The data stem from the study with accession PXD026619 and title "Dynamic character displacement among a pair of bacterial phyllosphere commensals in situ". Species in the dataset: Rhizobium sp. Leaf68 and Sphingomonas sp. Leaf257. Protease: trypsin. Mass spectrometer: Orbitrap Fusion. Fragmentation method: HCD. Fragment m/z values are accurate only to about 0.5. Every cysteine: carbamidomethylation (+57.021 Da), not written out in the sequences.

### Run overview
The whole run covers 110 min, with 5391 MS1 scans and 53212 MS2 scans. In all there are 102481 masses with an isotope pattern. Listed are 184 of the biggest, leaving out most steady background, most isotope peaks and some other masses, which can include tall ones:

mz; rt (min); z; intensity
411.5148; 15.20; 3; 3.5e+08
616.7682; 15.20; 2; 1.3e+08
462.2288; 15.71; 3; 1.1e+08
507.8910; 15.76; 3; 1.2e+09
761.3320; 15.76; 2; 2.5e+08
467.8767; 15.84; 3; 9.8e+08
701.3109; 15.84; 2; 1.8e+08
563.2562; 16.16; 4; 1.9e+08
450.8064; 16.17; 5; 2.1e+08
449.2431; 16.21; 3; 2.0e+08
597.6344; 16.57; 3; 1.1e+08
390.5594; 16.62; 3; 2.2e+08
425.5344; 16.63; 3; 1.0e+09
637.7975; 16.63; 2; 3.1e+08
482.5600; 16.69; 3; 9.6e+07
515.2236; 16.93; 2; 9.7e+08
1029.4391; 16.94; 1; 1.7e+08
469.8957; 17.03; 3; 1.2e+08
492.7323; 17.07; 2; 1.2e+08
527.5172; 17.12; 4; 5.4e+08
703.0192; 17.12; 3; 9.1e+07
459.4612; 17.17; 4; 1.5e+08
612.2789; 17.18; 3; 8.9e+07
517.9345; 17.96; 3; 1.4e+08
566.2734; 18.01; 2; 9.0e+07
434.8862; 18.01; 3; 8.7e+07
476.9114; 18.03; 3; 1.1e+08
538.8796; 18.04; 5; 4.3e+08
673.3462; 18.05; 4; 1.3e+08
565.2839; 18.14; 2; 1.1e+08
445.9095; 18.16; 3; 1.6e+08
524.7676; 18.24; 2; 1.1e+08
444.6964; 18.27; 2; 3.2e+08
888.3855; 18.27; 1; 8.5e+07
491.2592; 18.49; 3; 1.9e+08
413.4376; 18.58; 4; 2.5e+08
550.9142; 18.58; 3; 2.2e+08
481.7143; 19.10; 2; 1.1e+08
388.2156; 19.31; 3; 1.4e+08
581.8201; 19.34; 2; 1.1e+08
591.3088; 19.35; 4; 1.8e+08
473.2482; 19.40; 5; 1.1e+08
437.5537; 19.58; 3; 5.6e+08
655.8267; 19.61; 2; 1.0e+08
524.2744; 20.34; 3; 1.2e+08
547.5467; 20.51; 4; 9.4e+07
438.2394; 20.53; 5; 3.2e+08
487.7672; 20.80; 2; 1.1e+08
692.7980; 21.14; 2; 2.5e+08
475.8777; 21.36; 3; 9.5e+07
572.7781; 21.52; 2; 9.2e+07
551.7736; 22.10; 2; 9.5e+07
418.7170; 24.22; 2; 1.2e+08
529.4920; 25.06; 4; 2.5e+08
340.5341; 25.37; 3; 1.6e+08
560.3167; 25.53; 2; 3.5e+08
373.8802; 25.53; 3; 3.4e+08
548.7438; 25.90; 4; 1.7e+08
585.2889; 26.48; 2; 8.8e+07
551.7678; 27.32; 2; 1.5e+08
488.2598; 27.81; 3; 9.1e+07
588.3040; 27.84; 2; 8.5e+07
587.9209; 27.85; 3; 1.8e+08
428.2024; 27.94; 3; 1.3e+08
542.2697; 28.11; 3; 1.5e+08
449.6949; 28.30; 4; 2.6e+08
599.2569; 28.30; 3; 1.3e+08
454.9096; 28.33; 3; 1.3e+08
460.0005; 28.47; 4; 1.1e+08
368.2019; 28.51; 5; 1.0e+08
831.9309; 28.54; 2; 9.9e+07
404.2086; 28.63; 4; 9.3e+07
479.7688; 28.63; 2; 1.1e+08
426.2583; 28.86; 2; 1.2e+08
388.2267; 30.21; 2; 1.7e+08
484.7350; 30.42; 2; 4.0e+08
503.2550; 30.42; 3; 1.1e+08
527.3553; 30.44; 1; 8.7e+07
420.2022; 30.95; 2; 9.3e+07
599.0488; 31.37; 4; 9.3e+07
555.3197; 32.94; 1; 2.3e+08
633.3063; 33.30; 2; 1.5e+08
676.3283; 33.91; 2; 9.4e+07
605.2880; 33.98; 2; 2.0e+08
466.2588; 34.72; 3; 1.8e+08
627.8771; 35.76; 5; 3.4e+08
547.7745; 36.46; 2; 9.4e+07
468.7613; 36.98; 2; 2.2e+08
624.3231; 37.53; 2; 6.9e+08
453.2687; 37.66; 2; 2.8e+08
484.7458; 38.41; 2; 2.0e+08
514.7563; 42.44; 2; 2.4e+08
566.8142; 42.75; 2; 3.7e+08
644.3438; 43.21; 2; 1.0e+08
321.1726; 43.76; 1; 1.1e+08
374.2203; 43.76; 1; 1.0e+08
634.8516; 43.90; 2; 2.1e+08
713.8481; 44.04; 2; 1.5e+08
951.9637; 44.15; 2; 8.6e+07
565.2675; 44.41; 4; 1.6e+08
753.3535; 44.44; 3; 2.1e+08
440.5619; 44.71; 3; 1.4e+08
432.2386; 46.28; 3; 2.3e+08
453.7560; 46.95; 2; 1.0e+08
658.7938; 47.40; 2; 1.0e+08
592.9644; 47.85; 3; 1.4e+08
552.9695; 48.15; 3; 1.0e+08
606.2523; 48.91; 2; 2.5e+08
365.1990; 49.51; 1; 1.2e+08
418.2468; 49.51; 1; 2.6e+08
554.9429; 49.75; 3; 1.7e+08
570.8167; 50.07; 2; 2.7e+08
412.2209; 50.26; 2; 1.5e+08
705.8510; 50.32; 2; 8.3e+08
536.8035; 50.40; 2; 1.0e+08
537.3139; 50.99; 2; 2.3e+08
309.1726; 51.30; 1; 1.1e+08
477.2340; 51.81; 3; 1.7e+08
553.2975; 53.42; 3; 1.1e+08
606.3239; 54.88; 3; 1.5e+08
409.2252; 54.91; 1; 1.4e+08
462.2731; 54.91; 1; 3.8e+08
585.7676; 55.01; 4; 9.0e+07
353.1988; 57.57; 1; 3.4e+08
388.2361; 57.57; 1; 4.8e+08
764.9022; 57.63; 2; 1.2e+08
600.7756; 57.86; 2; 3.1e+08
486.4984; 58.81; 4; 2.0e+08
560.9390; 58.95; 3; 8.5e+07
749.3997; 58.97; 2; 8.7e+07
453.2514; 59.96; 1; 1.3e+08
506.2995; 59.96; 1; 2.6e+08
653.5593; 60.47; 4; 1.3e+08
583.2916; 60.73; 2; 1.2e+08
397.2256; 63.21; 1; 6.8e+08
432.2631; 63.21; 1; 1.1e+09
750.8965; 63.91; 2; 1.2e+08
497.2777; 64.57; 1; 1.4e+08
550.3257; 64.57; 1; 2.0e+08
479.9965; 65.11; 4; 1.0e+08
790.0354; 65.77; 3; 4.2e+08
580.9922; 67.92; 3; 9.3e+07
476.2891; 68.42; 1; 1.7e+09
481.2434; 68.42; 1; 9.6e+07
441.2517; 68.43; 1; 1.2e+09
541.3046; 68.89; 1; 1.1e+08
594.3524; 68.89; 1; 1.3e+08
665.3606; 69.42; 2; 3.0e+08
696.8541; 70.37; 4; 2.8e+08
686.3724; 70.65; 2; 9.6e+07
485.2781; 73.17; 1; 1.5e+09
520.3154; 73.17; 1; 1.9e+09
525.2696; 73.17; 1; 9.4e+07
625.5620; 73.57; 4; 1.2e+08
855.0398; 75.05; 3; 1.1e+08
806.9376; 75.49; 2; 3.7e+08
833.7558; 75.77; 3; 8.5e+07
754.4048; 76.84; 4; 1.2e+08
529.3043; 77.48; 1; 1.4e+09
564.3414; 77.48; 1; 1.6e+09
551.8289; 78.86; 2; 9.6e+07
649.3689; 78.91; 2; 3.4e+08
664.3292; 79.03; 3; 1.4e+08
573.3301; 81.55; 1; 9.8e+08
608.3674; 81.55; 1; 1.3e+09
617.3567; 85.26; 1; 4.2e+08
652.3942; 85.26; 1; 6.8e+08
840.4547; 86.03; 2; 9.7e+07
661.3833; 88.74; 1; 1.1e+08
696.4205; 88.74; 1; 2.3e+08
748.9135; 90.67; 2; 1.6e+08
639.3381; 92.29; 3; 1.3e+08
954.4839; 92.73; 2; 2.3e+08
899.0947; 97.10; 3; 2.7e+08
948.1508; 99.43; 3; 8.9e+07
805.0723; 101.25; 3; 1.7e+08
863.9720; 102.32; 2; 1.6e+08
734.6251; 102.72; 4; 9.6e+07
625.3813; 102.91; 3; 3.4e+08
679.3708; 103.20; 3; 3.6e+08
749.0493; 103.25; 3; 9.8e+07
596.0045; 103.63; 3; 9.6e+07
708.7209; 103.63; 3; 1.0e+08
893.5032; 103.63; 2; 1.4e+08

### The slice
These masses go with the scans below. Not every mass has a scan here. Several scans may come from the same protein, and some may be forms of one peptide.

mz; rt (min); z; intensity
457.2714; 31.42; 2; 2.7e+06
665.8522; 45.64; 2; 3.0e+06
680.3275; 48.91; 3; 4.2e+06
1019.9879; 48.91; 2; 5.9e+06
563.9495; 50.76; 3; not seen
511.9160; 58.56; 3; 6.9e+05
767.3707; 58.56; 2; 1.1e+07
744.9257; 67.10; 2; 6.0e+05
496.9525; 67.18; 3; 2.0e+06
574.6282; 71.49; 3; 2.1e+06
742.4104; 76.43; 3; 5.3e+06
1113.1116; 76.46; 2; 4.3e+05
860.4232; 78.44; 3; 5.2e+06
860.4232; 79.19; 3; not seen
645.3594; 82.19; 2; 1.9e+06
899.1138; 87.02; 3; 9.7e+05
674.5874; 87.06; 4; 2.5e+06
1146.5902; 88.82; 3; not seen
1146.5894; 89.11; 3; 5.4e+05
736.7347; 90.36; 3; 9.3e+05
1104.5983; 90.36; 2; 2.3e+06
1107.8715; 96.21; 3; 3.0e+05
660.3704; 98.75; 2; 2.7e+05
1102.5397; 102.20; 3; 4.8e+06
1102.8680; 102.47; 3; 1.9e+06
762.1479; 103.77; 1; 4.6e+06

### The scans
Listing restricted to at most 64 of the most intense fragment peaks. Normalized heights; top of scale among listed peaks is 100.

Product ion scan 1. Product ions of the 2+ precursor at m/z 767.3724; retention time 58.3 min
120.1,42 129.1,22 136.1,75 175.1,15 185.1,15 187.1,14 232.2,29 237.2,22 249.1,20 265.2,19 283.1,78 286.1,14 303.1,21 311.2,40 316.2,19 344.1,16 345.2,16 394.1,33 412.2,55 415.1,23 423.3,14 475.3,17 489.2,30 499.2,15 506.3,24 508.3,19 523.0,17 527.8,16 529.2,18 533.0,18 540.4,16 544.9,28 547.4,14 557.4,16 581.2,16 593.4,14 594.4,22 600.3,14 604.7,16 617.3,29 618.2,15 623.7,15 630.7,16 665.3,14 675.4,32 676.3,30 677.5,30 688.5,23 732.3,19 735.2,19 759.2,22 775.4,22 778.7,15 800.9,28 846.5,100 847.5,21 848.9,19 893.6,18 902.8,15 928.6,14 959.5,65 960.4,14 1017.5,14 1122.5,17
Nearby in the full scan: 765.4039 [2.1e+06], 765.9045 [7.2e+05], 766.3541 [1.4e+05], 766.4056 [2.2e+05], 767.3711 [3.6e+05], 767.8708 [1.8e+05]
Peak assignments: [(120.1, "imm F"), (175.1, "y1"), (232.2, "y2"), (283.1, "a2"), (303.1, "y3"), (311.2, "b2"), (394.1, "b3-H2O"), (412.2, "b3"), (489.2, "y5"), (600.3, "y6-NH3"), (617.3, "y6"), (618.2, "y6 isotope"), (688.5, "b5"), (732.3, "y7"), (846.5, "y8"), (847.5, "y8 isotope"), (959.5, "y9"), (960.4, "y9 isotope"), (1017.5, "a8"), (1122.5, "y10")]
Proposed sequence: YFTYLNDQSVAGR 0.99

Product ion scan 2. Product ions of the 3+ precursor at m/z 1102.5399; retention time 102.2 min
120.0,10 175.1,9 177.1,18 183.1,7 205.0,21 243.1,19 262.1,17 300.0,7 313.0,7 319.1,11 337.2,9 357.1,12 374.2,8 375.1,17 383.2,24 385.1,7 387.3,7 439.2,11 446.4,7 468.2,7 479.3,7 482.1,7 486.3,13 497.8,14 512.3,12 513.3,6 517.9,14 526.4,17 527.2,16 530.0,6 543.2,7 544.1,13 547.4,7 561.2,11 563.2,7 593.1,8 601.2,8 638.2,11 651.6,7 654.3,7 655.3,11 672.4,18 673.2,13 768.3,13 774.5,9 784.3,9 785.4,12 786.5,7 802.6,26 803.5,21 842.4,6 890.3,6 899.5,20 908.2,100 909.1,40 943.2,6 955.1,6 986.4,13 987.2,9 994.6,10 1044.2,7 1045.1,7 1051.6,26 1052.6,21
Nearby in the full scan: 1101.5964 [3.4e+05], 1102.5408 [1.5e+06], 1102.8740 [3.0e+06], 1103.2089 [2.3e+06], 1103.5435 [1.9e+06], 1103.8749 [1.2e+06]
Peak assignments: [(120.0, "imm F"), (175.1, "y1"), (177.1, "a2"), (205.0, "b2"), (262.1, "y2"), (319.1, "b3"), (357.1, "y3-H2O"), (375.1, "y3"), (497.8, "y9^2+"), (512.3, "y4"), (526.4, "y10^2+"), (543.2, "b5-H2O"), (544.1, "b5-NH3"), (561.2, "b5"), (774.5, "y14^2+"), (784.3, "b7-H2O"), (785.4, "b7-NH3"), (786.5, "b7-NH3 isotope"), (908.2, "y17^2+"), (986.4, "y19^2+"), (994.6, "y9"), (1051.6, "y10"), (1052.6, "y10 isotope")]
Proposed sequence: GFNQNQLGFTLDGVPLGDMSYGPTNGLHISR 0.99

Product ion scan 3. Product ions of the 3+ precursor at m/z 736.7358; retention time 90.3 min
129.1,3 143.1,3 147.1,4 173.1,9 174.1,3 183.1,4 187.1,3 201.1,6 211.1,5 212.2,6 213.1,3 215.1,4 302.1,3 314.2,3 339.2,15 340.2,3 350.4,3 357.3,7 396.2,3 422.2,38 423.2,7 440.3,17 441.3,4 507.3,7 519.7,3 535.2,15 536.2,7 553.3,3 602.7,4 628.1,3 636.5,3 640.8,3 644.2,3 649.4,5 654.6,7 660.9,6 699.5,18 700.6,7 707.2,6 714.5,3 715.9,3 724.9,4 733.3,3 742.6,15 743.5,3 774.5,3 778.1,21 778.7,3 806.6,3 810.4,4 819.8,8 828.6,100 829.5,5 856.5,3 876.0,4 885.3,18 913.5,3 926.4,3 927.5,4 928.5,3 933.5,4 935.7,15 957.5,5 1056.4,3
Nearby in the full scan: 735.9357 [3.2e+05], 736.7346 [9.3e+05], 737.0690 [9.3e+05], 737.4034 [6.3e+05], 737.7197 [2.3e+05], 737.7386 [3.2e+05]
Peak assignments: [(129.1, "y1-H2O"), (147.1, "y1"), (211.1, "b2"), (339.2, "b3"), (357.3, "y3"), (422.2, "b4-H2O"), (423.2, "b4-H2O isotope"), (440.3, "b4"), (441.3, "b4 isotope"), (535.2, "y10^2+ or b5-H2O"), (553.3, "b5"), (649.4, "y12^2+"), (699.5, "y7"), (700.6, "y7 isotope"), (742.6, "y14^2+"), (778.1, "y15^2+"), (819.8, "y16-H2O^2+ or y16-NH3^2+"), (828.6, "y16^2+"), (885.3, "y17^2+"), (913.5, "y9"), (935.7, "y18^2+")]
Proposed sequence: (pyro)-QVQTITAADLDRLTPGTSPLK 0.99

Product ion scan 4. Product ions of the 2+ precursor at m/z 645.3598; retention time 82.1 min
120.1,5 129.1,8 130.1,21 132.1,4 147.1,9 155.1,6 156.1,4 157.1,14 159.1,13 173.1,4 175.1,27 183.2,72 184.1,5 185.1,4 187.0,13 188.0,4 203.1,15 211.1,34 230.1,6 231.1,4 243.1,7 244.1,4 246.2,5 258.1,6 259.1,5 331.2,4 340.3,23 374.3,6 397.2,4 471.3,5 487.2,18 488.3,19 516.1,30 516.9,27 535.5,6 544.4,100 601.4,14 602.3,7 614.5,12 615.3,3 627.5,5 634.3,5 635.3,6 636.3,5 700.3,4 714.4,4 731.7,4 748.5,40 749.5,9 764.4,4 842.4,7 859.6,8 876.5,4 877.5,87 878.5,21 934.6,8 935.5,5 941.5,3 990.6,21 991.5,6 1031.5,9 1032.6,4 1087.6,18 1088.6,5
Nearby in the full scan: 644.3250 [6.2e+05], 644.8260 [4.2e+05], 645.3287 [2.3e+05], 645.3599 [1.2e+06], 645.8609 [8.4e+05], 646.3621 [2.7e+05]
Peak assignments: [(120.1, "imm F"), (129.1, "y1-H2O"), (130.1, "y1-NH3"), (147.1, "y1"), (175.1, "a2"), (203.1, "b2"), (246.2, "y2"), (374.3, "y3"), (471.3, "y4-NH3"), (488.3, "y4"), (544.4, "y9^2+"), (601.4, "y5"), (602.3, "y5 isotope"), (748.5, "y6"), (749.5, "y6 isotope"), (859.6, "y7-H2O"), (877.5, "y7"), (878.5, "y7 isotope"), (990.6, "y8"), (991.5, "y8 isotope"), (1087.6, "y9"), (1088.6, "y9 isotope")]
Proposed sequence: TTPIEFINQVK 0.99

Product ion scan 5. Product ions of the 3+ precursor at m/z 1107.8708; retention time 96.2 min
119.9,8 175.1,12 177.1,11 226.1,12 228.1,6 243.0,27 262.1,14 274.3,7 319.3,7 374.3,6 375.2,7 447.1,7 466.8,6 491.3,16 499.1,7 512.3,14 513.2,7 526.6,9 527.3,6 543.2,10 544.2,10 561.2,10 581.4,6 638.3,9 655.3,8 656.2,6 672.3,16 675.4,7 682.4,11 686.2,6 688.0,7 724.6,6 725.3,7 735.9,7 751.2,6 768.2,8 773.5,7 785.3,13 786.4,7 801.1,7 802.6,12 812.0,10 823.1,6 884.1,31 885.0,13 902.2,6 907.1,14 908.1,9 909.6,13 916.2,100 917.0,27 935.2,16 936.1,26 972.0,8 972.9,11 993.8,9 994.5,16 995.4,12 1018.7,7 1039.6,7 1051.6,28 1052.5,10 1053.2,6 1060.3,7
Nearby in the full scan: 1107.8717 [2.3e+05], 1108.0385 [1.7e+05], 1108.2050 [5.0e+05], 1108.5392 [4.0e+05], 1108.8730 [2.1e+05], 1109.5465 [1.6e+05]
Relative to scan 2, this peptide measures about 15.99 Da heavier. Shared peaks include scan 2's b3, b5, y1, y2, y3, y4 and y10. Shifted by that mass, divided by the ion's charge: scan 2's y17^2+ to 916.2.
Peak assignments: [(119.9, "imm F"), (175.1, "y1"), (177.1, "a2"), (262.1, "y2"), (319.3, "b3"), (375.2, "y3"), (447.1, "b4"), (512.3, "y4"), (543.2, "b5-H2O"), (561.2, "b5"), (672.3, "b6-NH3"), (682.4, "y6"), (785.3, "b7-NH3"), (786.4, "b7-NH3 isotope"), (907.1, "y17-H2O^2+"), (916.2, "y17^2+"), (994.5, "y9 or y19^2+"), (1051.6, "y10"), (1052.5, "y10 isotope")]
Proposed sequence: GFNQNQLGFTLDGVPLGDM(ox)SYGPTNGLHISR 0.90

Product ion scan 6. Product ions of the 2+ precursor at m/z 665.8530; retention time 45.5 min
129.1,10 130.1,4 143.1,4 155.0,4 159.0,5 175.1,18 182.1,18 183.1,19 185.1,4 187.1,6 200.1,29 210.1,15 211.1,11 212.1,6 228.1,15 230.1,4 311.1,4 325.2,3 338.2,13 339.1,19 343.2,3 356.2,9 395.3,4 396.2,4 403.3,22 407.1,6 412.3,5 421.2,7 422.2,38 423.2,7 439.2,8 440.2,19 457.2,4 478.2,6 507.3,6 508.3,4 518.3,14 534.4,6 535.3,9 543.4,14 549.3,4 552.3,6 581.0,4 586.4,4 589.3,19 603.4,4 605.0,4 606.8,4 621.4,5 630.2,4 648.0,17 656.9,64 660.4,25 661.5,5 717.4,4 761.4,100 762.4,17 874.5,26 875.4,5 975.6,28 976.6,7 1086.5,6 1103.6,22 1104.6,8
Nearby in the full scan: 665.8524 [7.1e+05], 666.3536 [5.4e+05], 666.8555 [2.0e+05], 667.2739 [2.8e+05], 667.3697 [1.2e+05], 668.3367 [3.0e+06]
Peak assignments: [(175.1, "y1"), (200.1, "a2"), (210.1, "b2-H2O"), (228.1, "b2"), (338.2, "b3-H2O"), (339.1, "b3-NH3"), (356.2, "b3"), (403.3, "y3"), (439.2, "b4-H2O"), (440.2, "b4-NH3"), (457.2, "b4"), (518.3, "y4"), (543.4, "y10-H2O^2+"), (589.3, "y5"), (656.9, "prec-H2O^2+"), (660.4, "y6"), (661.5, "y6 isotope"), (761.4, "y7"), (762.4, "y7 isotope"), (874.5, "y8"), (875.4, "y8 isotope"), (975.6, "y9"), (976.6, "y9 isotope"), (1086.5, "y10-NH3"), (1103.6, "y10"), (1104.6, "y10 isotope")]
Proposed sequence: QVQTITAADLDR 0.99

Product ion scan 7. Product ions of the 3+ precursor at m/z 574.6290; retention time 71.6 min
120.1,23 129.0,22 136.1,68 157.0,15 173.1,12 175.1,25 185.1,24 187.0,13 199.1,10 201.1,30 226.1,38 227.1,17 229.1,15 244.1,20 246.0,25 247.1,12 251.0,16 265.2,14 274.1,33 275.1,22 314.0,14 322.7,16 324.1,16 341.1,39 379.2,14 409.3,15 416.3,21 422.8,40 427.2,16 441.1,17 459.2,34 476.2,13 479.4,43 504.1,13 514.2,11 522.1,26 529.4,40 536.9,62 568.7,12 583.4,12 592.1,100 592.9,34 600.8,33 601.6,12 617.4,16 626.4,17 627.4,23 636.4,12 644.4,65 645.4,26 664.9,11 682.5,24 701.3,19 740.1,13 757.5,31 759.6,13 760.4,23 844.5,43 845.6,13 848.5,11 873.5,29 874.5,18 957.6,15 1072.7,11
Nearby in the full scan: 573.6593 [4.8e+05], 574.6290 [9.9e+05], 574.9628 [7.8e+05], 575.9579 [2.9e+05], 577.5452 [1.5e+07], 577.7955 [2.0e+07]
Peak assignments: [(136.1, "imm Y"), (175.1, "y1"), (226.1, "b2-H2O"), (244.1, "b2"), (265.2, "y4^2+"), (322.7, "y5^2+"), (341.1, "b3-H2O"), (379.2, "y6^2+"), (416.3, "y3"), (422.8, "y7^2+"), (479.4, "y8^2+"), (522.1, "b4"), (529.4, "y4"), (536.9, "y9^2+"), (568.7, "prec-H2O^3+"), (600.8, "y10^2+"), (626.4, "y5-H2O"), (644.4, "y5"), (645.4, "y5 isotope"), (682.5, "y11^2+"), (701.3, "b12-H2O^2+"), (740.1, "y12^2+"), (757.5, "y6"), (844.5, "y7"), (845.6, "y7 isotope"), (957.6, "y8"), (1072.7, "y9")]
Proposed sequence: ENDYQDLSLDIIKR 0.99

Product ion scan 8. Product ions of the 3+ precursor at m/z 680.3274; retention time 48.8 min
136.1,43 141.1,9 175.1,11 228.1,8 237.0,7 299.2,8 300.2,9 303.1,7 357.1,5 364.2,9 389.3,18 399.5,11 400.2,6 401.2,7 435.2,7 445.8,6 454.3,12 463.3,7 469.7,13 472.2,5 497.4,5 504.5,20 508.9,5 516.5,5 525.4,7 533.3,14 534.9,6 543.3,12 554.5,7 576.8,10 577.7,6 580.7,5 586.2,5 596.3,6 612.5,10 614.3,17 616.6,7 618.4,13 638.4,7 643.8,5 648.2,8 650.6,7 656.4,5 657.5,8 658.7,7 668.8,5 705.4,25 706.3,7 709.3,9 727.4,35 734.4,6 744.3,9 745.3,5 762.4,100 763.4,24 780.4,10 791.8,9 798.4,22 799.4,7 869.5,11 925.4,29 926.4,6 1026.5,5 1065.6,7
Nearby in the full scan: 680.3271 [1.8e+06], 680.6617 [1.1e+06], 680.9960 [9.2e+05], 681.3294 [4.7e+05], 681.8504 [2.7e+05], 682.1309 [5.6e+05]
Peak assignments: [(136.1, "imm Y"), (141.1, "a2"), (175.1, "y1"), (228.1, "a3"), (364.2, "b8^2+"), (389.3, "y3"), (435.2, "b10^2+"), (463.3, "y8^2+"), (469.7, "b11-H2O^2+"), (472.2, "b5"), (525.4, "b6-H2O"), (533.3, "y10-H2O^2+"), (543.3, "b6"), (576.8, "y11-H2O^2+"), (596.3, "b7-H2O"), (612.5, "y12-H2O^2+"), (614.3, "b7"), (618.4, "y5"), (705.4, "y6"), (706.3, "y6 isotope"), (709.3, "b8-H2O"), (727.4, "b8"), (744.3, "y7-H2O"), (762.4, "y7"), (763.4, "y7 isotope"), (780.4, "b9-H2O"), (798.4, "b9"), (799.4, "b9 isotope"), (869.5, "b10"), (925.4, "y8"), (926.4, "y8 isotope"), (1026.5, "y9"), (1065.6, "y10-H2O")]
Proposed sequence: APSDTAALAASGTYGSNN(deam)TIR 0.95 / APSDTAALAASGTYGSN(deam)NTIR 0.05

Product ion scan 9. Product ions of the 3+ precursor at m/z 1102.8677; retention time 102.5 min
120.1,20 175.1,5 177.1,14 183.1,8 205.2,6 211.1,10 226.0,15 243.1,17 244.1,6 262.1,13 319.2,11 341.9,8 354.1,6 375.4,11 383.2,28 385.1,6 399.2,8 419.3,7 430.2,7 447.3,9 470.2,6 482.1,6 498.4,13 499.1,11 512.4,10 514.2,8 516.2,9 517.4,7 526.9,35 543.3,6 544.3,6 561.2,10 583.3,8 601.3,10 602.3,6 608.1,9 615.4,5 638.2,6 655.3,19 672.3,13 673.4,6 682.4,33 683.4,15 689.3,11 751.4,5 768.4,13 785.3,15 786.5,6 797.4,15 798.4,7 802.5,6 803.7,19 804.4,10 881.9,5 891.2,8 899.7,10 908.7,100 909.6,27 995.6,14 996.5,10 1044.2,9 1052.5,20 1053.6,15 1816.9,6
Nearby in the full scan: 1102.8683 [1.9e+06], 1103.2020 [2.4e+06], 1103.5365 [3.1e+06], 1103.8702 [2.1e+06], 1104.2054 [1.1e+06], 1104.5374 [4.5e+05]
Compared with scan 2, this peptide measures about 0.98 Da heavier. Shared peaks include that scan's b2, b3, b5, y1, y2, y3, y4 and y10^2+.
Peak assignments: [(120.1, "imm F"), (175.1, "y1"), (177.1, "a2"), (205.2, "b2"), (262.1, "y2"), (319.2, "b3"), (341.9, "y6^2+"), (375.4, "y3"), (399.2, "y7^2+"), (419.3, "a4"), (447.3, "b4"), (498.4, "y9^2+"), (512.4, "y4"), (526.9, "y10^2+"), (543.3, "b5-H2O"), (561.2, "b5"), (672.3, "b6-NH3"), (673.4, "b6-NH3 isotope"), (682.4, "y6"), (683.4, "y6 isotope"), (689.3, "b6"), (797.4, "y7"), (798.4, "y7 isotope"), (802.5, "b7"), (803.7, "y15^2+"), (899.7, "y17-H2O^2+"), (908.7, "y17^2+"), (995.6, "y9"), (996.5, "y9 isotope"), (1044.2, "y20^2+"), (1052.5, "y10"), (1053.6, "y10 isotope")]
Proposed sequence: GFNQNQLGFTLDGVPLGDMSYGPTN(deam)GLHISR 0.95

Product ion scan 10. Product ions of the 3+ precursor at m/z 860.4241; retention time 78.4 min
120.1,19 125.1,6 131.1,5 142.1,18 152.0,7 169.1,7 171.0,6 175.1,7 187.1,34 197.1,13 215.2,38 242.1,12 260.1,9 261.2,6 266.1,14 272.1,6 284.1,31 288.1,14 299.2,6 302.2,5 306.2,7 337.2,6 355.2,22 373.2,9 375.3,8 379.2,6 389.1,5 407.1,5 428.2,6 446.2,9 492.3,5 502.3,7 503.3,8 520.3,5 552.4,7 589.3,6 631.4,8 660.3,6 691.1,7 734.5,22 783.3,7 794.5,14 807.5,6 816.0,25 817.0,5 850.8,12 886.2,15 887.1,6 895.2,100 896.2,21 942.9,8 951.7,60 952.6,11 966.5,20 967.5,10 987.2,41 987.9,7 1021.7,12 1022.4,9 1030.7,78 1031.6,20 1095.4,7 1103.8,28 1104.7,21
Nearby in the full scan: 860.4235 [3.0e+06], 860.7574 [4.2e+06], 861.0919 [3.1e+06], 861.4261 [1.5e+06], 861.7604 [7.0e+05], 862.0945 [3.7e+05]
Peak assignments: [(120.1, "imm F"), (175.1, "y1"), (187.1, "a2"), (197.1, "b2-H2O"), (215.2, "b2"), (284.1, "b3-H2O"), (302.2, "b3"), (355.2, "b4-H2O"), (373.2, "b4"), (375.3, "y3"), (492.3, "a5"), (502.3, "b5-H2O"), (503.3, "y4"), (520.3, "b5"), (552.4, "y9^2+"), (589.3, "b6-H2O"), (631.4, "y5"), (660.3, "b7-H2O"), (691.1, "y11^2+"), (734.5, "y12^2+"), (794.5, "y6"), (816.0, "y13^2+"), (895.2, "y15^2+"), (951.7, "y16^2+"), (966.5, "y8"), (967.5, "y8 isotope"), (987.2, "y17^2+"), (1021.7, "y18-H2O^2+"), (1030.7, "y18^2+")]
Proposed sequence: LTSAFSALASYSYNHATYQQTVR 0.99

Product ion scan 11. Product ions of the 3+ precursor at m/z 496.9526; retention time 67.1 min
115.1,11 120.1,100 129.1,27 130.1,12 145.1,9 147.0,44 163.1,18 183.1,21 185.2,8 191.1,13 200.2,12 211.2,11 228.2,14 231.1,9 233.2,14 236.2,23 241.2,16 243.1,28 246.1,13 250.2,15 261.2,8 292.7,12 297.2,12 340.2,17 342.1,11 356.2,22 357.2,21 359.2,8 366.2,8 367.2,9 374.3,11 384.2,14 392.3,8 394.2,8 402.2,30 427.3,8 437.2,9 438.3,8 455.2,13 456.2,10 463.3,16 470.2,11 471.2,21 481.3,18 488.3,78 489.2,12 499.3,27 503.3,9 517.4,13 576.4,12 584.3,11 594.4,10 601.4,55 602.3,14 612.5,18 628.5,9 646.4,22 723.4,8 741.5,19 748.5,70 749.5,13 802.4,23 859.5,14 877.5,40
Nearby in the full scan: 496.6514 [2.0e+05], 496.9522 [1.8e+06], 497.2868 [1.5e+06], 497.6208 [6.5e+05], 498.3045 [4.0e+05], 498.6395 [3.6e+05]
Against scan 4, this peptide measures about 199.13 Da heavier. The peaks in common include that scan's y1, y2, y3, y4, y5, y6 and y7. Shifted by that mass: scan 4's b2 to 402.2 (b4 here).
Peak assignments: [(120.1, "imm F"), (129.1, "y1-H2O"), (147.0, "y1"), (183.1, "b2-NH3"), (200.2, "b2"), (228.2, "y2-H2O"), (246.1, "y2"), (250.2, "b5^2+"), (356.2, "y3-H2O"), (374.3, "y3"), (384.2, "b4-H2O"), (402.2, "b4"), (470.2, "y4-H2O"), (481.3, "b5-H2O"), (488.3, "y4"), (489.2, "y4 isotope"), (499.3, "b5"), (601.4, "y5"), (602.3, "y5 isotope"), (612.5, "b6"), (723.4, "b7-H2O"), (741.5, "b7"), (748.5, "y6"), (749.5, "y6 isotope"), (877.5, "y7")]
Proposed sequence: AKTTPIEFINQVK 0.99

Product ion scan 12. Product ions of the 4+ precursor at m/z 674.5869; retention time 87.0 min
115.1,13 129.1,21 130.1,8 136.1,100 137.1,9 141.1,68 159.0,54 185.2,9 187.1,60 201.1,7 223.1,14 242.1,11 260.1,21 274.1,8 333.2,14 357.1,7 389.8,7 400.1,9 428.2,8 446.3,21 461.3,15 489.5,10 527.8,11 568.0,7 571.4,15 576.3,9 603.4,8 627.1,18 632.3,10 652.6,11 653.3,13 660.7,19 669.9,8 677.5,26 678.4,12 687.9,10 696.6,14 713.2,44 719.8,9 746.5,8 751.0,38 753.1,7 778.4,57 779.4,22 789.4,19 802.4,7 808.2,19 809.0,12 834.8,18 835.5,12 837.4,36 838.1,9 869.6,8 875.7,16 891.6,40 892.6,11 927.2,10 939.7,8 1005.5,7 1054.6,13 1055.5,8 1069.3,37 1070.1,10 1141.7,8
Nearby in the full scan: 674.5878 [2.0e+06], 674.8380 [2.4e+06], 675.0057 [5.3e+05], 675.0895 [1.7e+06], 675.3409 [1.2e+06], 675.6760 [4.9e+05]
Peak assignments: [(136.1, "imm Y"), (159.0, "imm W"), (187.1, "b2"), (274.1, "b3"), (333.2, "y2"), (389.8, "y6^2+"), (428.2, "b5-H2O"), (446.3, "b5 or y7^2+"), (461.3, "y3"), (571.4, "y9^2+"), (576.3, "y4"), (677.5, "y5"), (678.4, "y5 isotope"), (696.6, "b15^2+ or y11^2+"), (713.2, "y19^3+"), (751.0, "y20^3+"), (753.1, "y12^2+"), (778.4, "y6"), (779.4, "y6 isotope"), (789.4, "y21^3+"), (808.2, "y22^3+"), (834.8, "y13^2+"), (837.4, "y23^3+"), (875.7, "y24^3+"), (891.6, "y7"), (892.6, "y7 isotope"), (927.2, "y15^2+"), (1054.6, "y8"), (1055.5, "y8 isotope"), (1069.3, "y19^2+"), (1141.7, "y9")]
Proposed sequence: ADSGDLGGGLKGYLSYSYLTTDKWK 0.99

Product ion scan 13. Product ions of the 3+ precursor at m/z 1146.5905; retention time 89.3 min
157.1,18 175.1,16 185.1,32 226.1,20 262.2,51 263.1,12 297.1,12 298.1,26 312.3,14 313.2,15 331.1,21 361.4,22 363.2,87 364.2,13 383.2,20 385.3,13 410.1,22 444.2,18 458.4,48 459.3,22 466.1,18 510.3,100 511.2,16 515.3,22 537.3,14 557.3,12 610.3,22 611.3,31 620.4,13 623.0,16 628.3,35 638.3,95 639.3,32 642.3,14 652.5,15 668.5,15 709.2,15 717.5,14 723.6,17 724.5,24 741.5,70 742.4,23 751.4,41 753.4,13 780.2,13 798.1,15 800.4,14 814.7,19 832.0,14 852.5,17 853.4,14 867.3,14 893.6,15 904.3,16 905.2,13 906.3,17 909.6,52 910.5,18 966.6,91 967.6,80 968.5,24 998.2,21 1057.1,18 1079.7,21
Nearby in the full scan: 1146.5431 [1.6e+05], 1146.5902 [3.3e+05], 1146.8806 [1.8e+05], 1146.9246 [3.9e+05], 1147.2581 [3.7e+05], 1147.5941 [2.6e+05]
Peak assignments: [(157.1, "a2 or y1-H2O"), (175.1, "y1"), (185.1, "b2"), (262.2, "y2"), (298.1, "b3"), (363.2, "y3"), (364.2, "y3 isotope"), (385.3, "b4"), (510.3, "y4"), (511.2, "y4 isotope"), (611.3, "b6-NH3"), (628.3, "b6"), (638.3, "y5"), (639.3, "y5 isotope"), (741.5, "b7"), (742.4, "b7 isotope"), (751.4, "y6"), (814.7, "b18^2+"), (852.5, "y7"), (906.3, "y18^2+"), (909.6, "y8"), (910.5, "y8 isotope"), (966.6, "y9"), (1079.7, "y10 or b24^2+")]
Proposed sequence: AIISENIGSTSVAQGAGALGTASTSNLGGTIQFTSR 0.90

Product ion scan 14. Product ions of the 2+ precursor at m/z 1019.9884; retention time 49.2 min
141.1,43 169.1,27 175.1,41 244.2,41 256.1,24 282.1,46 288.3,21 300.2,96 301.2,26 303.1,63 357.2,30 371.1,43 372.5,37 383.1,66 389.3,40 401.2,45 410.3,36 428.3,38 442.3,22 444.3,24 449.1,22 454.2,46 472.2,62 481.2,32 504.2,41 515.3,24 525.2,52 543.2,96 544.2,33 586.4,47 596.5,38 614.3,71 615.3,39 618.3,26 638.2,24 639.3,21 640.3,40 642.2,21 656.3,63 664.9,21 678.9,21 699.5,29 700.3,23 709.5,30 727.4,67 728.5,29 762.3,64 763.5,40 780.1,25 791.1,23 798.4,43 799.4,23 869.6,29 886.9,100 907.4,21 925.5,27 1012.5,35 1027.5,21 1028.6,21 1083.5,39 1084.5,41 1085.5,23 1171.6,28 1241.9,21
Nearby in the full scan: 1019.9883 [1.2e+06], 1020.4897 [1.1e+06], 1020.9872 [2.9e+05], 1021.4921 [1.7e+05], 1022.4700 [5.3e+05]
Same neutral mass as scan 8, at another charge and at about the same time. The peaks in common include that scan's b8, b9, b10, y1, y3, y5, y7 and y8.
Peak assignments: [(141.1, "a2"), (169.1, "b2"), (175.1, "y1"), (256.1, "b3"), (288.3, "y2"), (371.1, "b4"), (389.3, "y3"), (454.2, "b5-H2O"), (472.2, "b5"), (504.2, "y4"), (515.3, "a6"), (525.2, "b6-H2O"), (543.2, "b6"), (544.2, "b6 isotope"), (614.3, "b7"), (618.3, "y5"), (709.5, "b8-H2O"), (727.4, "b8"), (728.5, "b8 isotope"), (762.3, "y7"), (763.5, "y7 isotope"), (798.4, "b9"), (799.4, "b9 isotope"), (869.6, "b10"), (907.4, "y8-H2O"), (925.5, "y8"), (1083.5, "y10")]
Proposed sequence: APSDTAALAASGTYGSNN(deam)TIR 0.90 / APSDTAALAASGTYGSN(deam)NTIR 0.05

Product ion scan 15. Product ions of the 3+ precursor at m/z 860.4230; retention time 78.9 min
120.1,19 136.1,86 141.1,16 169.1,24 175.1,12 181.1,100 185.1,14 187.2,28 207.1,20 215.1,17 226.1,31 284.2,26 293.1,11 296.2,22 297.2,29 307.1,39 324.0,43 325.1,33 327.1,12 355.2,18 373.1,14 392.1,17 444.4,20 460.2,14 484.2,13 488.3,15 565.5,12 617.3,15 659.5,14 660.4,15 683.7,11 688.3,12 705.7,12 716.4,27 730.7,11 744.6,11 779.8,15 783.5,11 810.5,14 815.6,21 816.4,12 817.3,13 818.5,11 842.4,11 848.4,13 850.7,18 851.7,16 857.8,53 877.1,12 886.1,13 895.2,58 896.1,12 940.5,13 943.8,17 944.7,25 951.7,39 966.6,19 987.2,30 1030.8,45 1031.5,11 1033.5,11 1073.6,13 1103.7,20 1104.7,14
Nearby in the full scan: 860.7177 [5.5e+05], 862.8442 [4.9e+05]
The same precursor as scan 10. The peaks in common include scan 10's b2, b4, y1, y8, y15^2+, y16^2+, y17^2+ and y18^2+.
Peak assignments: [(120.1, "imm F"), (136.1, "imm Y"), (175.1, "y1"), (187.2, "a2 or b4^2+"), (215.1, "b2"), (284.2, "b3-H2O"), (355.2, "b4-H2O"), (373.1, "b4"), (660.4, "b7-H2O"), (895.2, "y15^2+"), (951.7, "y16^2+"), (966.6, "y8"), (987.2, "y17^2+"), (1030.8, "y18^2+"), (1103.7, "y9"), (1104.7, "y9 isotope")]
Proposed sequence: LTSAFSALASYSYNHATYQQTVR 0.90

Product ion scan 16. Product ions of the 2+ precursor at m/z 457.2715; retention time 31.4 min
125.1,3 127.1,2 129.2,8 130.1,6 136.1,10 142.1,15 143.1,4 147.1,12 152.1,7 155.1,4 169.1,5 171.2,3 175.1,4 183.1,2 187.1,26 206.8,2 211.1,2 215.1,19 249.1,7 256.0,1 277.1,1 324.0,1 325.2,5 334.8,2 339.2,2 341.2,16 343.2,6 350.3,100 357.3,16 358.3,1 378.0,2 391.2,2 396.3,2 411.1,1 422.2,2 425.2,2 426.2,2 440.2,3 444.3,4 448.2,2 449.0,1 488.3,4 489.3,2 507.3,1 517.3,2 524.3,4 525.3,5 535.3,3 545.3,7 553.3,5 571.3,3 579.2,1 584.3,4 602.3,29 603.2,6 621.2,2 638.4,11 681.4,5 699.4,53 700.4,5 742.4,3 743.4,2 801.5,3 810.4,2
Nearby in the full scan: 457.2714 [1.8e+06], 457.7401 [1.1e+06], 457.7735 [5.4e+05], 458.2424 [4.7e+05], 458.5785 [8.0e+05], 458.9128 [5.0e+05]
Compared with scan 3, the neutral mass is about 1294.66 Da lighter. Shared peaks include that scan's y1, y3 and y7.
Peak assignments: [(129.2, "y1-H2O"), (147.1, "y1"), (187.1, "a2"), (215.1, "b2"), (341.2, "a4 or y7-H2O^2+"), (350.3, "y7^2+"), (357.3, "y3"), (358.3, "y3 isotope"), (444.3, "y4"), (545.3, "y5"), (584.3, "y6-H2O"), (602.3, "y6"), (603.2, "y6 isotope"), (681.4, "y7-H2O"), (699.4, "y7"), (700.4, "y7 isotope")]
Proposed sequence: LTPGTSPLK 0.99

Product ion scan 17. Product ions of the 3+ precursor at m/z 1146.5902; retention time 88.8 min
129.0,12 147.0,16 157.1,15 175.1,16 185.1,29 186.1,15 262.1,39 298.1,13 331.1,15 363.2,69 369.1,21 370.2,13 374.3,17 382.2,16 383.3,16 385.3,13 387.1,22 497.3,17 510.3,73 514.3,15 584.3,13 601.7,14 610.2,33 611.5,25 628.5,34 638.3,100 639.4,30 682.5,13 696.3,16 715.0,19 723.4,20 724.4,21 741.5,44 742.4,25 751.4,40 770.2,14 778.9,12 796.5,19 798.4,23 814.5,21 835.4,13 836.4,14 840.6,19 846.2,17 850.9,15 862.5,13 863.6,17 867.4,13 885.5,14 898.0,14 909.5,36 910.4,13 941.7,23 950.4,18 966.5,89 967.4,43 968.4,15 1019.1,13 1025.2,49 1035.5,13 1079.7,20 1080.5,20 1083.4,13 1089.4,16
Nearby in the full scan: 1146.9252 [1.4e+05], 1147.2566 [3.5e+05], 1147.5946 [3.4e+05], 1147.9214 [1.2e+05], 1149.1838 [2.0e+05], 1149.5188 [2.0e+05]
The same precursor as scan 13 and at about the same time. Recurring here: that scan's y1, y2, y3, y4, y5, y6, y8 and y9.
Peak assignments: [(157.1, "a2 or y1-H2O"), (175.1, "y1"), (185.1, "b2"), (262.1, "y2"), (363.2, "y3"), (385.3, "b4"), (510.3, "y4"), (514.3, "b5"), (610.2, "b6-H2O"), (628.5, "b6"), (638.3, "y5"), (639.4, "y5 isotope"), (724.4, "b7-NH3"), (741.5, "b7"), (742.4, "b7 isotope"), (751.4, "y6"), (798.4, "b8"), (814.5, "b18^2+"), (885.5, "b9"), (909.5, "y8"), (910.4, "y8 isotope"), (941.7, "y19^2+"), (966.5, "y9"), (967.4, "y9 isotope"), (1079.7, "b24^2+")]
Proposed sequence: AIISENIGSTSVAQGAGALGTASTSNLGGTIQFTSR 0.99

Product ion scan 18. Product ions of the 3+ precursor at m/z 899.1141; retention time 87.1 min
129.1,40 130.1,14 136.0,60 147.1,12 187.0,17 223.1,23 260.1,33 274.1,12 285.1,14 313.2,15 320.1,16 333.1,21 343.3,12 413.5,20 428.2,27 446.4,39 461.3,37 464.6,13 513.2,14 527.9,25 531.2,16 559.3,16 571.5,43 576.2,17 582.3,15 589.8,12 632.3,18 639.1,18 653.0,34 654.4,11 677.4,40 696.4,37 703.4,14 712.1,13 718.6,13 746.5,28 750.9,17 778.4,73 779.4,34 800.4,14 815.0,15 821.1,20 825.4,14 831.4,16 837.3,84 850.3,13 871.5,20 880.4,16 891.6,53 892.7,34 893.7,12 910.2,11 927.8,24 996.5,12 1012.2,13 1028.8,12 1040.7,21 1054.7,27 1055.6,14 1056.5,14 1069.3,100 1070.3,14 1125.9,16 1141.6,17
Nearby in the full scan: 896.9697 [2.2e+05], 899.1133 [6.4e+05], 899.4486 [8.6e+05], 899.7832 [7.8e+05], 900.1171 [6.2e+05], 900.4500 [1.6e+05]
Same neutral mass as scan 12, at another charge and at about the same time. The peaks in common include that scan's y6, y7, y8, y9, y9^2+, y19^2+, y20^3+ and y23^3+.
Peak assignments: [(129.1, "y1-H2O"), (136.0, "imm Y"), (147.1, "y1"), (187.0, "b2"), (274.1, "b3"), (313.2, "b4-H2O"), (333.1, "y2"), (428.2, "b5-H2O"), (446.4, "y7^2+ or b5"), (461.3, "y3"), (527.9, "y8^2+"), (531.2, "a6"), (559.3, "b6 or y4-NH3"), (571.5, "y9^2+"), (576.2, "y4"), (653.0, "b14^2+"), (677.4, "y5"), (696.4, "b15^2+"), (750.9, "y20^3+"), (778.4, "y6"), (779.4, "y6 isotope"), (825.4, "b10-H2O or y13-H2O^2+"), (837.3, "y23^3+"), (891.6, "y7"), (892.7, "y7 isotope"), (1012.2, "y17^2+"), (1040.7, "y18^2+"), (1054.7, "y8"), (1055.6, "y8 isotope"), (1069.3, "y19^2+"), (1125.9, "y20^2+"), (1141.6, "y9")]
Proposed sequence: ADSGDLGGGLKGYLSYSYLTTDKWK 0.99

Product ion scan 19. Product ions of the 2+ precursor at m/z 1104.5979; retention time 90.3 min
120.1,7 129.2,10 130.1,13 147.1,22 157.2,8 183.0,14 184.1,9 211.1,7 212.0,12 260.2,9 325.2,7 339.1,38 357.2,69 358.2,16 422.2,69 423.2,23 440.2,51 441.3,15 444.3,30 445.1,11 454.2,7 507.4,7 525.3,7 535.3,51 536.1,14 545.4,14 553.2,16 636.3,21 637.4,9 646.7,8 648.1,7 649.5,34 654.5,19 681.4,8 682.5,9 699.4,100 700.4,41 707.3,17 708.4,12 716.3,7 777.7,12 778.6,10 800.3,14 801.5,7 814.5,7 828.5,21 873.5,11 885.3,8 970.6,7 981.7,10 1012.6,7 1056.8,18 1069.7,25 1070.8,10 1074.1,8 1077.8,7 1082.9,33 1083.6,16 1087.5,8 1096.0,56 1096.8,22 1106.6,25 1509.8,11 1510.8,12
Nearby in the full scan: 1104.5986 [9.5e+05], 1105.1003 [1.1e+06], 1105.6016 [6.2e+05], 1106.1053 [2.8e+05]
The same neutral mass as scan 3, at another charge and at about the same time. The peaks in common include scan 3's b3, b4, b5, y1, y3, y7, y12^2+ and y16^2+.
Peak assignments: [(129.2, "y1-H2O"), (130.1, "y1-NH3"), (147.1, "y1"), (183.0, "a2"), (211.1, "b2"), (260.2, "y2"), (339.1, "b3"), (357.2, "y3"), (358.2, "y3 isotope"), (422.2, "b4-H2O"), (440.2, "b4"), (441.3, "b4 isotope"), (444.3, "y4"), (445.1, "y4 isotope"), (525.3, "a5"), (535.3, "b5-H2O or y10^2+"), (545.4, "y5"), (553.2, "b5"), (636.3, "b6-H2O"), (649.5, "y12^2+"), (681.4, "y7-H2O"), (699.4, "y7"), (700.4, "y7 isotope"), (707.3, "b7-H2O"), (828.5, "y16^2+"), (1069.7, "y10"), (1070.8, "y10 isotope"), (1096.0, "prec-H2O^2+"), (1509.8, "b14"), (1510.8, "b14 isotope")]
Proposed sequence: (pyro)-QVQTITAADLDRLTPGTSPLK 0.99

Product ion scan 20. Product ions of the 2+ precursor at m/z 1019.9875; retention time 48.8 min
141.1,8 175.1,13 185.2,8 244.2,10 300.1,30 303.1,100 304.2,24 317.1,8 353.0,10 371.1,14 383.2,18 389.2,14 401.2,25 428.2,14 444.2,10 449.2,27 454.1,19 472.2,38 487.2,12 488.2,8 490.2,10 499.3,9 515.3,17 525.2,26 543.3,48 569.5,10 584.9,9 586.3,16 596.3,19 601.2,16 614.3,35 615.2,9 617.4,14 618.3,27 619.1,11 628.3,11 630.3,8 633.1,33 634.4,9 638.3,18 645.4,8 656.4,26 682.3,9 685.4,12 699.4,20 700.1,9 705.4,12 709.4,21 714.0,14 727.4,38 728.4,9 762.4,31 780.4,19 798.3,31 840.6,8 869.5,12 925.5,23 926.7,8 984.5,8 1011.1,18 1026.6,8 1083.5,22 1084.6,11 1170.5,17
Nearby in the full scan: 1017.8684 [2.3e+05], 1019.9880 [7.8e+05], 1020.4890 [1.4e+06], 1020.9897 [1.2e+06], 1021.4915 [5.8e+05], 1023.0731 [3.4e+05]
Same neutral mass as scan 8, in a different charge state and at about the same time. The peaks in common include scan 8's b10, y1, y3, y5, y6, y7, y8 and y9.
Peak assignments: [(141.1, "a2"), (175.1, "y1"), (371.1, "b4"), (389.2, "y3"), (444.2, "a5"), (454.1, "b5-H2O"), (472.2, "b5"), (515.3, "a6"), (525.2, "b6-H2O"), (543.3, "b6"), (586.3, "a7"), (596.3, "b7-H2O"), (614.3, "b7"), (615.2, "b7 isotope"), (618.3, "y5"), (619.1, "y5 isotope"), (699.4, "a8"), (705.4, "y6"), (709.4, "b8-H2O"), (727.4, "b8"), (728.4, "b8 isotope"), (762.4, "y7"), (780.4, "b9-H2O"), (798.3, "b9"), (869.5, "b10"), (925.5, "y8"), (984.5, "y20^2+"), (1011.1, "prec-H2O^2+"), (1026.6, "y9"), (1083.5, "y10"), (1084.6, "y10 isotope"), (1170.5, "y11")]
Proposed sequence: APSDTAALAASGTYGSNN(deam)TIR 0.85 / APSDTAALAASGTYGSN(deam)NTIR 0.15

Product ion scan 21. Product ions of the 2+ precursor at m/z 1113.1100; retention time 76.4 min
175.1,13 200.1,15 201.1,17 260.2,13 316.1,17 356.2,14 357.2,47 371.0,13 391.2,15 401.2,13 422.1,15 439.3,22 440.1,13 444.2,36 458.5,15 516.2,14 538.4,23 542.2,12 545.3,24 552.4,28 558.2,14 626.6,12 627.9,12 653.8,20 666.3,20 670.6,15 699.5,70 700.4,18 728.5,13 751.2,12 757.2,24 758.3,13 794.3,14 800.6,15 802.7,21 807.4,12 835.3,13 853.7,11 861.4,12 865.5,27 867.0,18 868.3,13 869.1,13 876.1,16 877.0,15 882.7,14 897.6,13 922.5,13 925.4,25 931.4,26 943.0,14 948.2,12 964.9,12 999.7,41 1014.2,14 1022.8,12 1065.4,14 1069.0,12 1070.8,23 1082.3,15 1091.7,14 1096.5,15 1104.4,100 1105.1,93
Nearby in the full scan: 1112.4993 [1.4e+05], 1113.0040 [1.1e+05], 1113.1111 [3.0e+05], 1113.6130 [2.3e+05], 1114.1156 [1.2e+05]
Relative to scan 3, this peptide measures about 17.02 Da heavier. The peaks in common include that scan's y3 and y7. Shifted by that mass: scan 3's b3 to 356.2.
Peak assignments: [(200.1, "a2"), (260.2, "y2"), (356.2, "b3"), (357.2, "y3"), (439.3, "b4-H2O"), (444.2, "y4"), (542.2, "a5"), (545.3, "y5"), (552.4, "b5-H2O"), (699.5, "y7"), (700.4, "y7 isotope"), (800.6, "y8"), (999.7, "y19^2+"), (1104.4, "prec-H2O^2+")]
Proposed sequence: QVQTITAADLDRLTPGTSPLK 0.90

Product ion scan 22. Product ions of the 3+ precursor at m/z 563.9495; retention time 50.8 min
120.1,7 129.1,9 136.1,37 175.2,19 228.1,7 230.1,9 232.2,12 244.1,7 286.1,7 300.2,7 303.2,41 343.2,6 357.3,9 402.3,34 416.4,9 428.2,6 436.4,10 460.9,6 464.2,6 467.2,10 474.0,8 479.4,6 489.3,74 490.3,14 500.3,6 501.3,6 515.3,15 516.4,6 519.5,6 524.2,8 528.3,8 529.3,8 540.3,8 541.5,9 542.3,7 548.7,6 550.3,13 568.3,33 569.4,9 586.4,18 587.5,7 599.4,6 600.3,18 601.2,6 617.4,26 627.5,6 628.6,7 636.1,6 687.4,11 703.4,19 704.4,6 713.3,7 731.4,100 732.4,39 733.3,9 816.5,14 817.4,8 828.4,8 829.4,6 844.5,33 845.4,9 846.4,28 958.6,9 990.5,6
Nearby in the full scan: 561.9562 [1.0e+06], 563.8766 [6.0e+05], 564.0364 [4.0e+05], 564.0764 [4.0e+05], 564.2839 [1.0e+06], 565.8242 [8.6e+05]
Compared with scan 1, the neutral mass is about 156.10 Da heavier. Recurring here: that scan's y1, y2, y3, y5, y6 and y8. Moved by the same mass: scan 1's b2 to 467.2 (b3 here), b3 to 568.3 (b4 here), b5 to 844.5 (b6 here).
Peak assignments: [(120.1, "imm F"), (129.1, "a1"), (136.1, "imm Y"), (175.2, "y1"), (232.2, "y2"), (286.1, "y3-NH3"), (303.2, "y3"), (402.3, "y4"), (467.2, "b3"), (489.3, "y5"), (490.3, "y5 isotope"), (540.3, "a4"), (550.3, "b4-H2O"), (568.3, "b4"), (569.4, "b4 isotope"), (599.4, "y6-H2O"), (600.3, "y6-NH3"), (601.2, "y6-NH3 isotope"), (617.4, "y6"), (703.4, "a5"), (713.3, "b5-H2O"), (731.4, "b5"), (816.5, "a6"), (828.4, "y8-H2O"), (844.5, "b6"), (845.4, "b6 isotope"), (846.4, "y8"), (958.6, "b7")]
Proposed sequence: RYFTYLNDQSVAGR 0.99

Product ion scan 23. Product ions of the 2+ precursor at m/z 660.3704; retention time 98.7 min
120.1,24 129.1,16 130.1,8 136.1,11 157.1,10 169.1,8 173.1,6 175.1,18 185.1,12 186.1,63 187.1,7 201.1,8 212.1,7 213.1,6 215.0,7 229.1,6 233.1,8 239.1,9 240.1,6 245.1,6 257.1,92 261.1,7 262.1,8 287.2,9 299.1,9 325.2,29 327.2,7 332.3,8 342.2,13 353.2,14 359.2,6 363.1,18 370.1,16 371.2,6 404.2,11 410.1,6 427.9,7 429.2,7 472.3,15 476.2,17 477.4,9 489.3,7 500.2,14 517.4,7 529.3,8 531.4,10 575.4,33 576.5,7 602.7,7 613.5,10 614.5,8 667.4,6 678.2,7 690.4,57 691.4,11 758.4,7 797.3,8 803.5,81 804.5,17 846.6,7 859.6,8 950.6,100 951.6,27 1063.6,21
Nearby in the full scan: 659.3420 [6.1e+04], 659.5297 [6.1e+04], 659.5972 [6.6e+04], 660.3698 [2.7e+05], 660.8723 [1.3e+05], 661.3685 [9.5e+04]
Peak assignments: [(120.1, "imm F"), (157.1, "y1-H2O"), (169.1, "b2-NH3"), (175.1, "y1"), (186.1, "b2"), (229.1, "a3"), (239.1, "b3-H2O"), (245.1, "y2-NH3"), (257.1, "b3"), (262.1, "y2"), (342.2, "a4"), (353.2, "b4-NH3"), (363.1, "y3"), (370.1, "b4"), (476.2, "y4"), (489.3, "a5"), (500.2, "b5-NH3"), (517.4, "b5"), (575.4, "y5"), (576.5, "y5 isotope"), (690.4, "y6"), (691.4, "y6 isotope"), (803.5, "y7"), (804.5, "y7 isotope"), (950.6, "y8"), (951.6, "y8 isotope"), (1063.6, "y9")]
Proposed sequence: ANALFLDVLTSR 0.99

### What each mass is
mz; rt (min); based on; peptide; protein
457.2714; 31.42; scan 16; LTPGTSPLK; TonB-dependent receptor (A0ABU5LS01)
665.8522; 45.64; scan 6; QVQTITAADLDR; TonB-dependent receptor (A0ABU5LS01)
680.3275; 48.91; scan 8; APSDTAALAASGTYGSNN(deam)TIR (site uncertain); a variant or close relative of TonB-dependent receptor (A0ABU5LS01)
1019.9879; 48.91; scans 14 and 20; APSDTAALAASGTYGSNN(deam)TIR (site uncertain); a variant or close relative of TonB-dependent receptor (A0ABU5LS01)
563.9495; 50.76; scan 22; RYFTYLNDQSVAGR; a variant or close relative of TonB-dependent receptor (A0ABU5LS01)
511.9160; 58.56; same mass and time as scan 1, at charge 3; YFTYLNDQSVAGR; a variant or close relative of TonB-dependent receptor (A0ABU5LS01)
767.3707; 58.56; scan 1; YFTYLNDQSVAGR; a variant or close relative of TonB-dependent receptor (A0ABU5LS01)
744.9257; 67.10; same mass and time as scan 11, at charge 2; AKTTPIEFINQVK; secE
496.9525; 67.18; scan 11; AKTTPIEFINQVK; secE
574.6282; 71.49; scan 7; ENDYQDLSLDIIKR; TonB-dependent receptor (A0ABU5LS01)
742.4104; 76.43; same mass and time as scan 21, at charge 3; QVQTITAADLDRLTPGTSPLK; TonB-dependent receptor (A0ABU5LS01)
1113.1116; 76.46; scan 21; QVQTITAADLDRLTPGTSPLK; TonB-dependent receptor (A0ABU5LS01)
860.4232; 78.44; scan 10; LTSAFSALASYSYNHATYQQTVR; a variant or close relative of TonB-dependent receptor (A0ABU5LS01)
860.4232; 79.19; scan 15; LTSAFSALASYSYNHATYQQTVR; a variant or close relative of TonB-dependent receptor (A0ABU5LS01)
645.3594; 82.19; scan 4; TTPIEFINQVK; secE
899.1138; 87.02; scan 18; ADSGDLGGGLKGYLSYSYLTTDKWK; TonB-dependent receptor (A0ABU5LS01)
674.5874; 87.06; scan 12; ADSGDLGGGLKGYLSYSYLTTDKWK; TonB-dependent receptor (A0ABU5LS01)
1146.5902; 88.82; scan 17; AIISENIGSTSVAQGAGALGTASTSNLGGTIQFTSR; TonB-dependent receptor (A0ABU5LS01)
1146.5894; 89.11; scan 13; AIISENIGSTSVAQGAGALGTASTSNLGGTIQFTSR; TonB-dependent receptor (A0ABU5LS01)
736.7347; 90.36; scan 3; (pyro)-QVQTITAADLDRLTPGTSPLK; TonB-dependent receptor (A0ABU5LS01)
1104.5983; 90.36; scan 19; (pyro)-QVQTITAADLDRLTPGTSPLK; TonB-dependent receptor (A0ABU5LS01)
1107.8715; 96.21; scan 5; GFNQNQLGFTLDGVPLGDM(ox)SYGPTNGLHISR; TonB-dependent receptor (A0ABU5LS01)
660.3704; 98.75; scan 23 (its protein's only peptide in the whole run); ANALFLDVLTSR; glnD (rests on one peptide)
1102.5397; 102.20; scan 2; GFNQNQLGFTLDGVPLGDMSYGPTNGLHISR; TonB-dependent receptor (A0ABU5LS01)
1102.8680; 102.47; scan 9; GFNQNQLGFTLDGVPLGDMSYGPTN(deam)GLHISR; TonB-dependent receptor (A0ABU5LS01)
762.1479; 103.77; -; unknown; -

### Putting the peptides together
- Scans 1, 2, 3, 5, 6, 7, 8, 9, 10, 12, 13, 14, 15, 16, 17, 18, 19, 20, 21 and 22: 11 peptides of TonB-dependent receptor (N4G62_11875, A0ABU5LS01, Sphingomonas sanguinis) or of its close relatives.
- Scans 4 and 11: 2 peptides of Protein translocase subunit SecE (secE, A0A147IYF6, Sphingomonas sanguinis). These scans cover residues 2-14 of its 65 residues.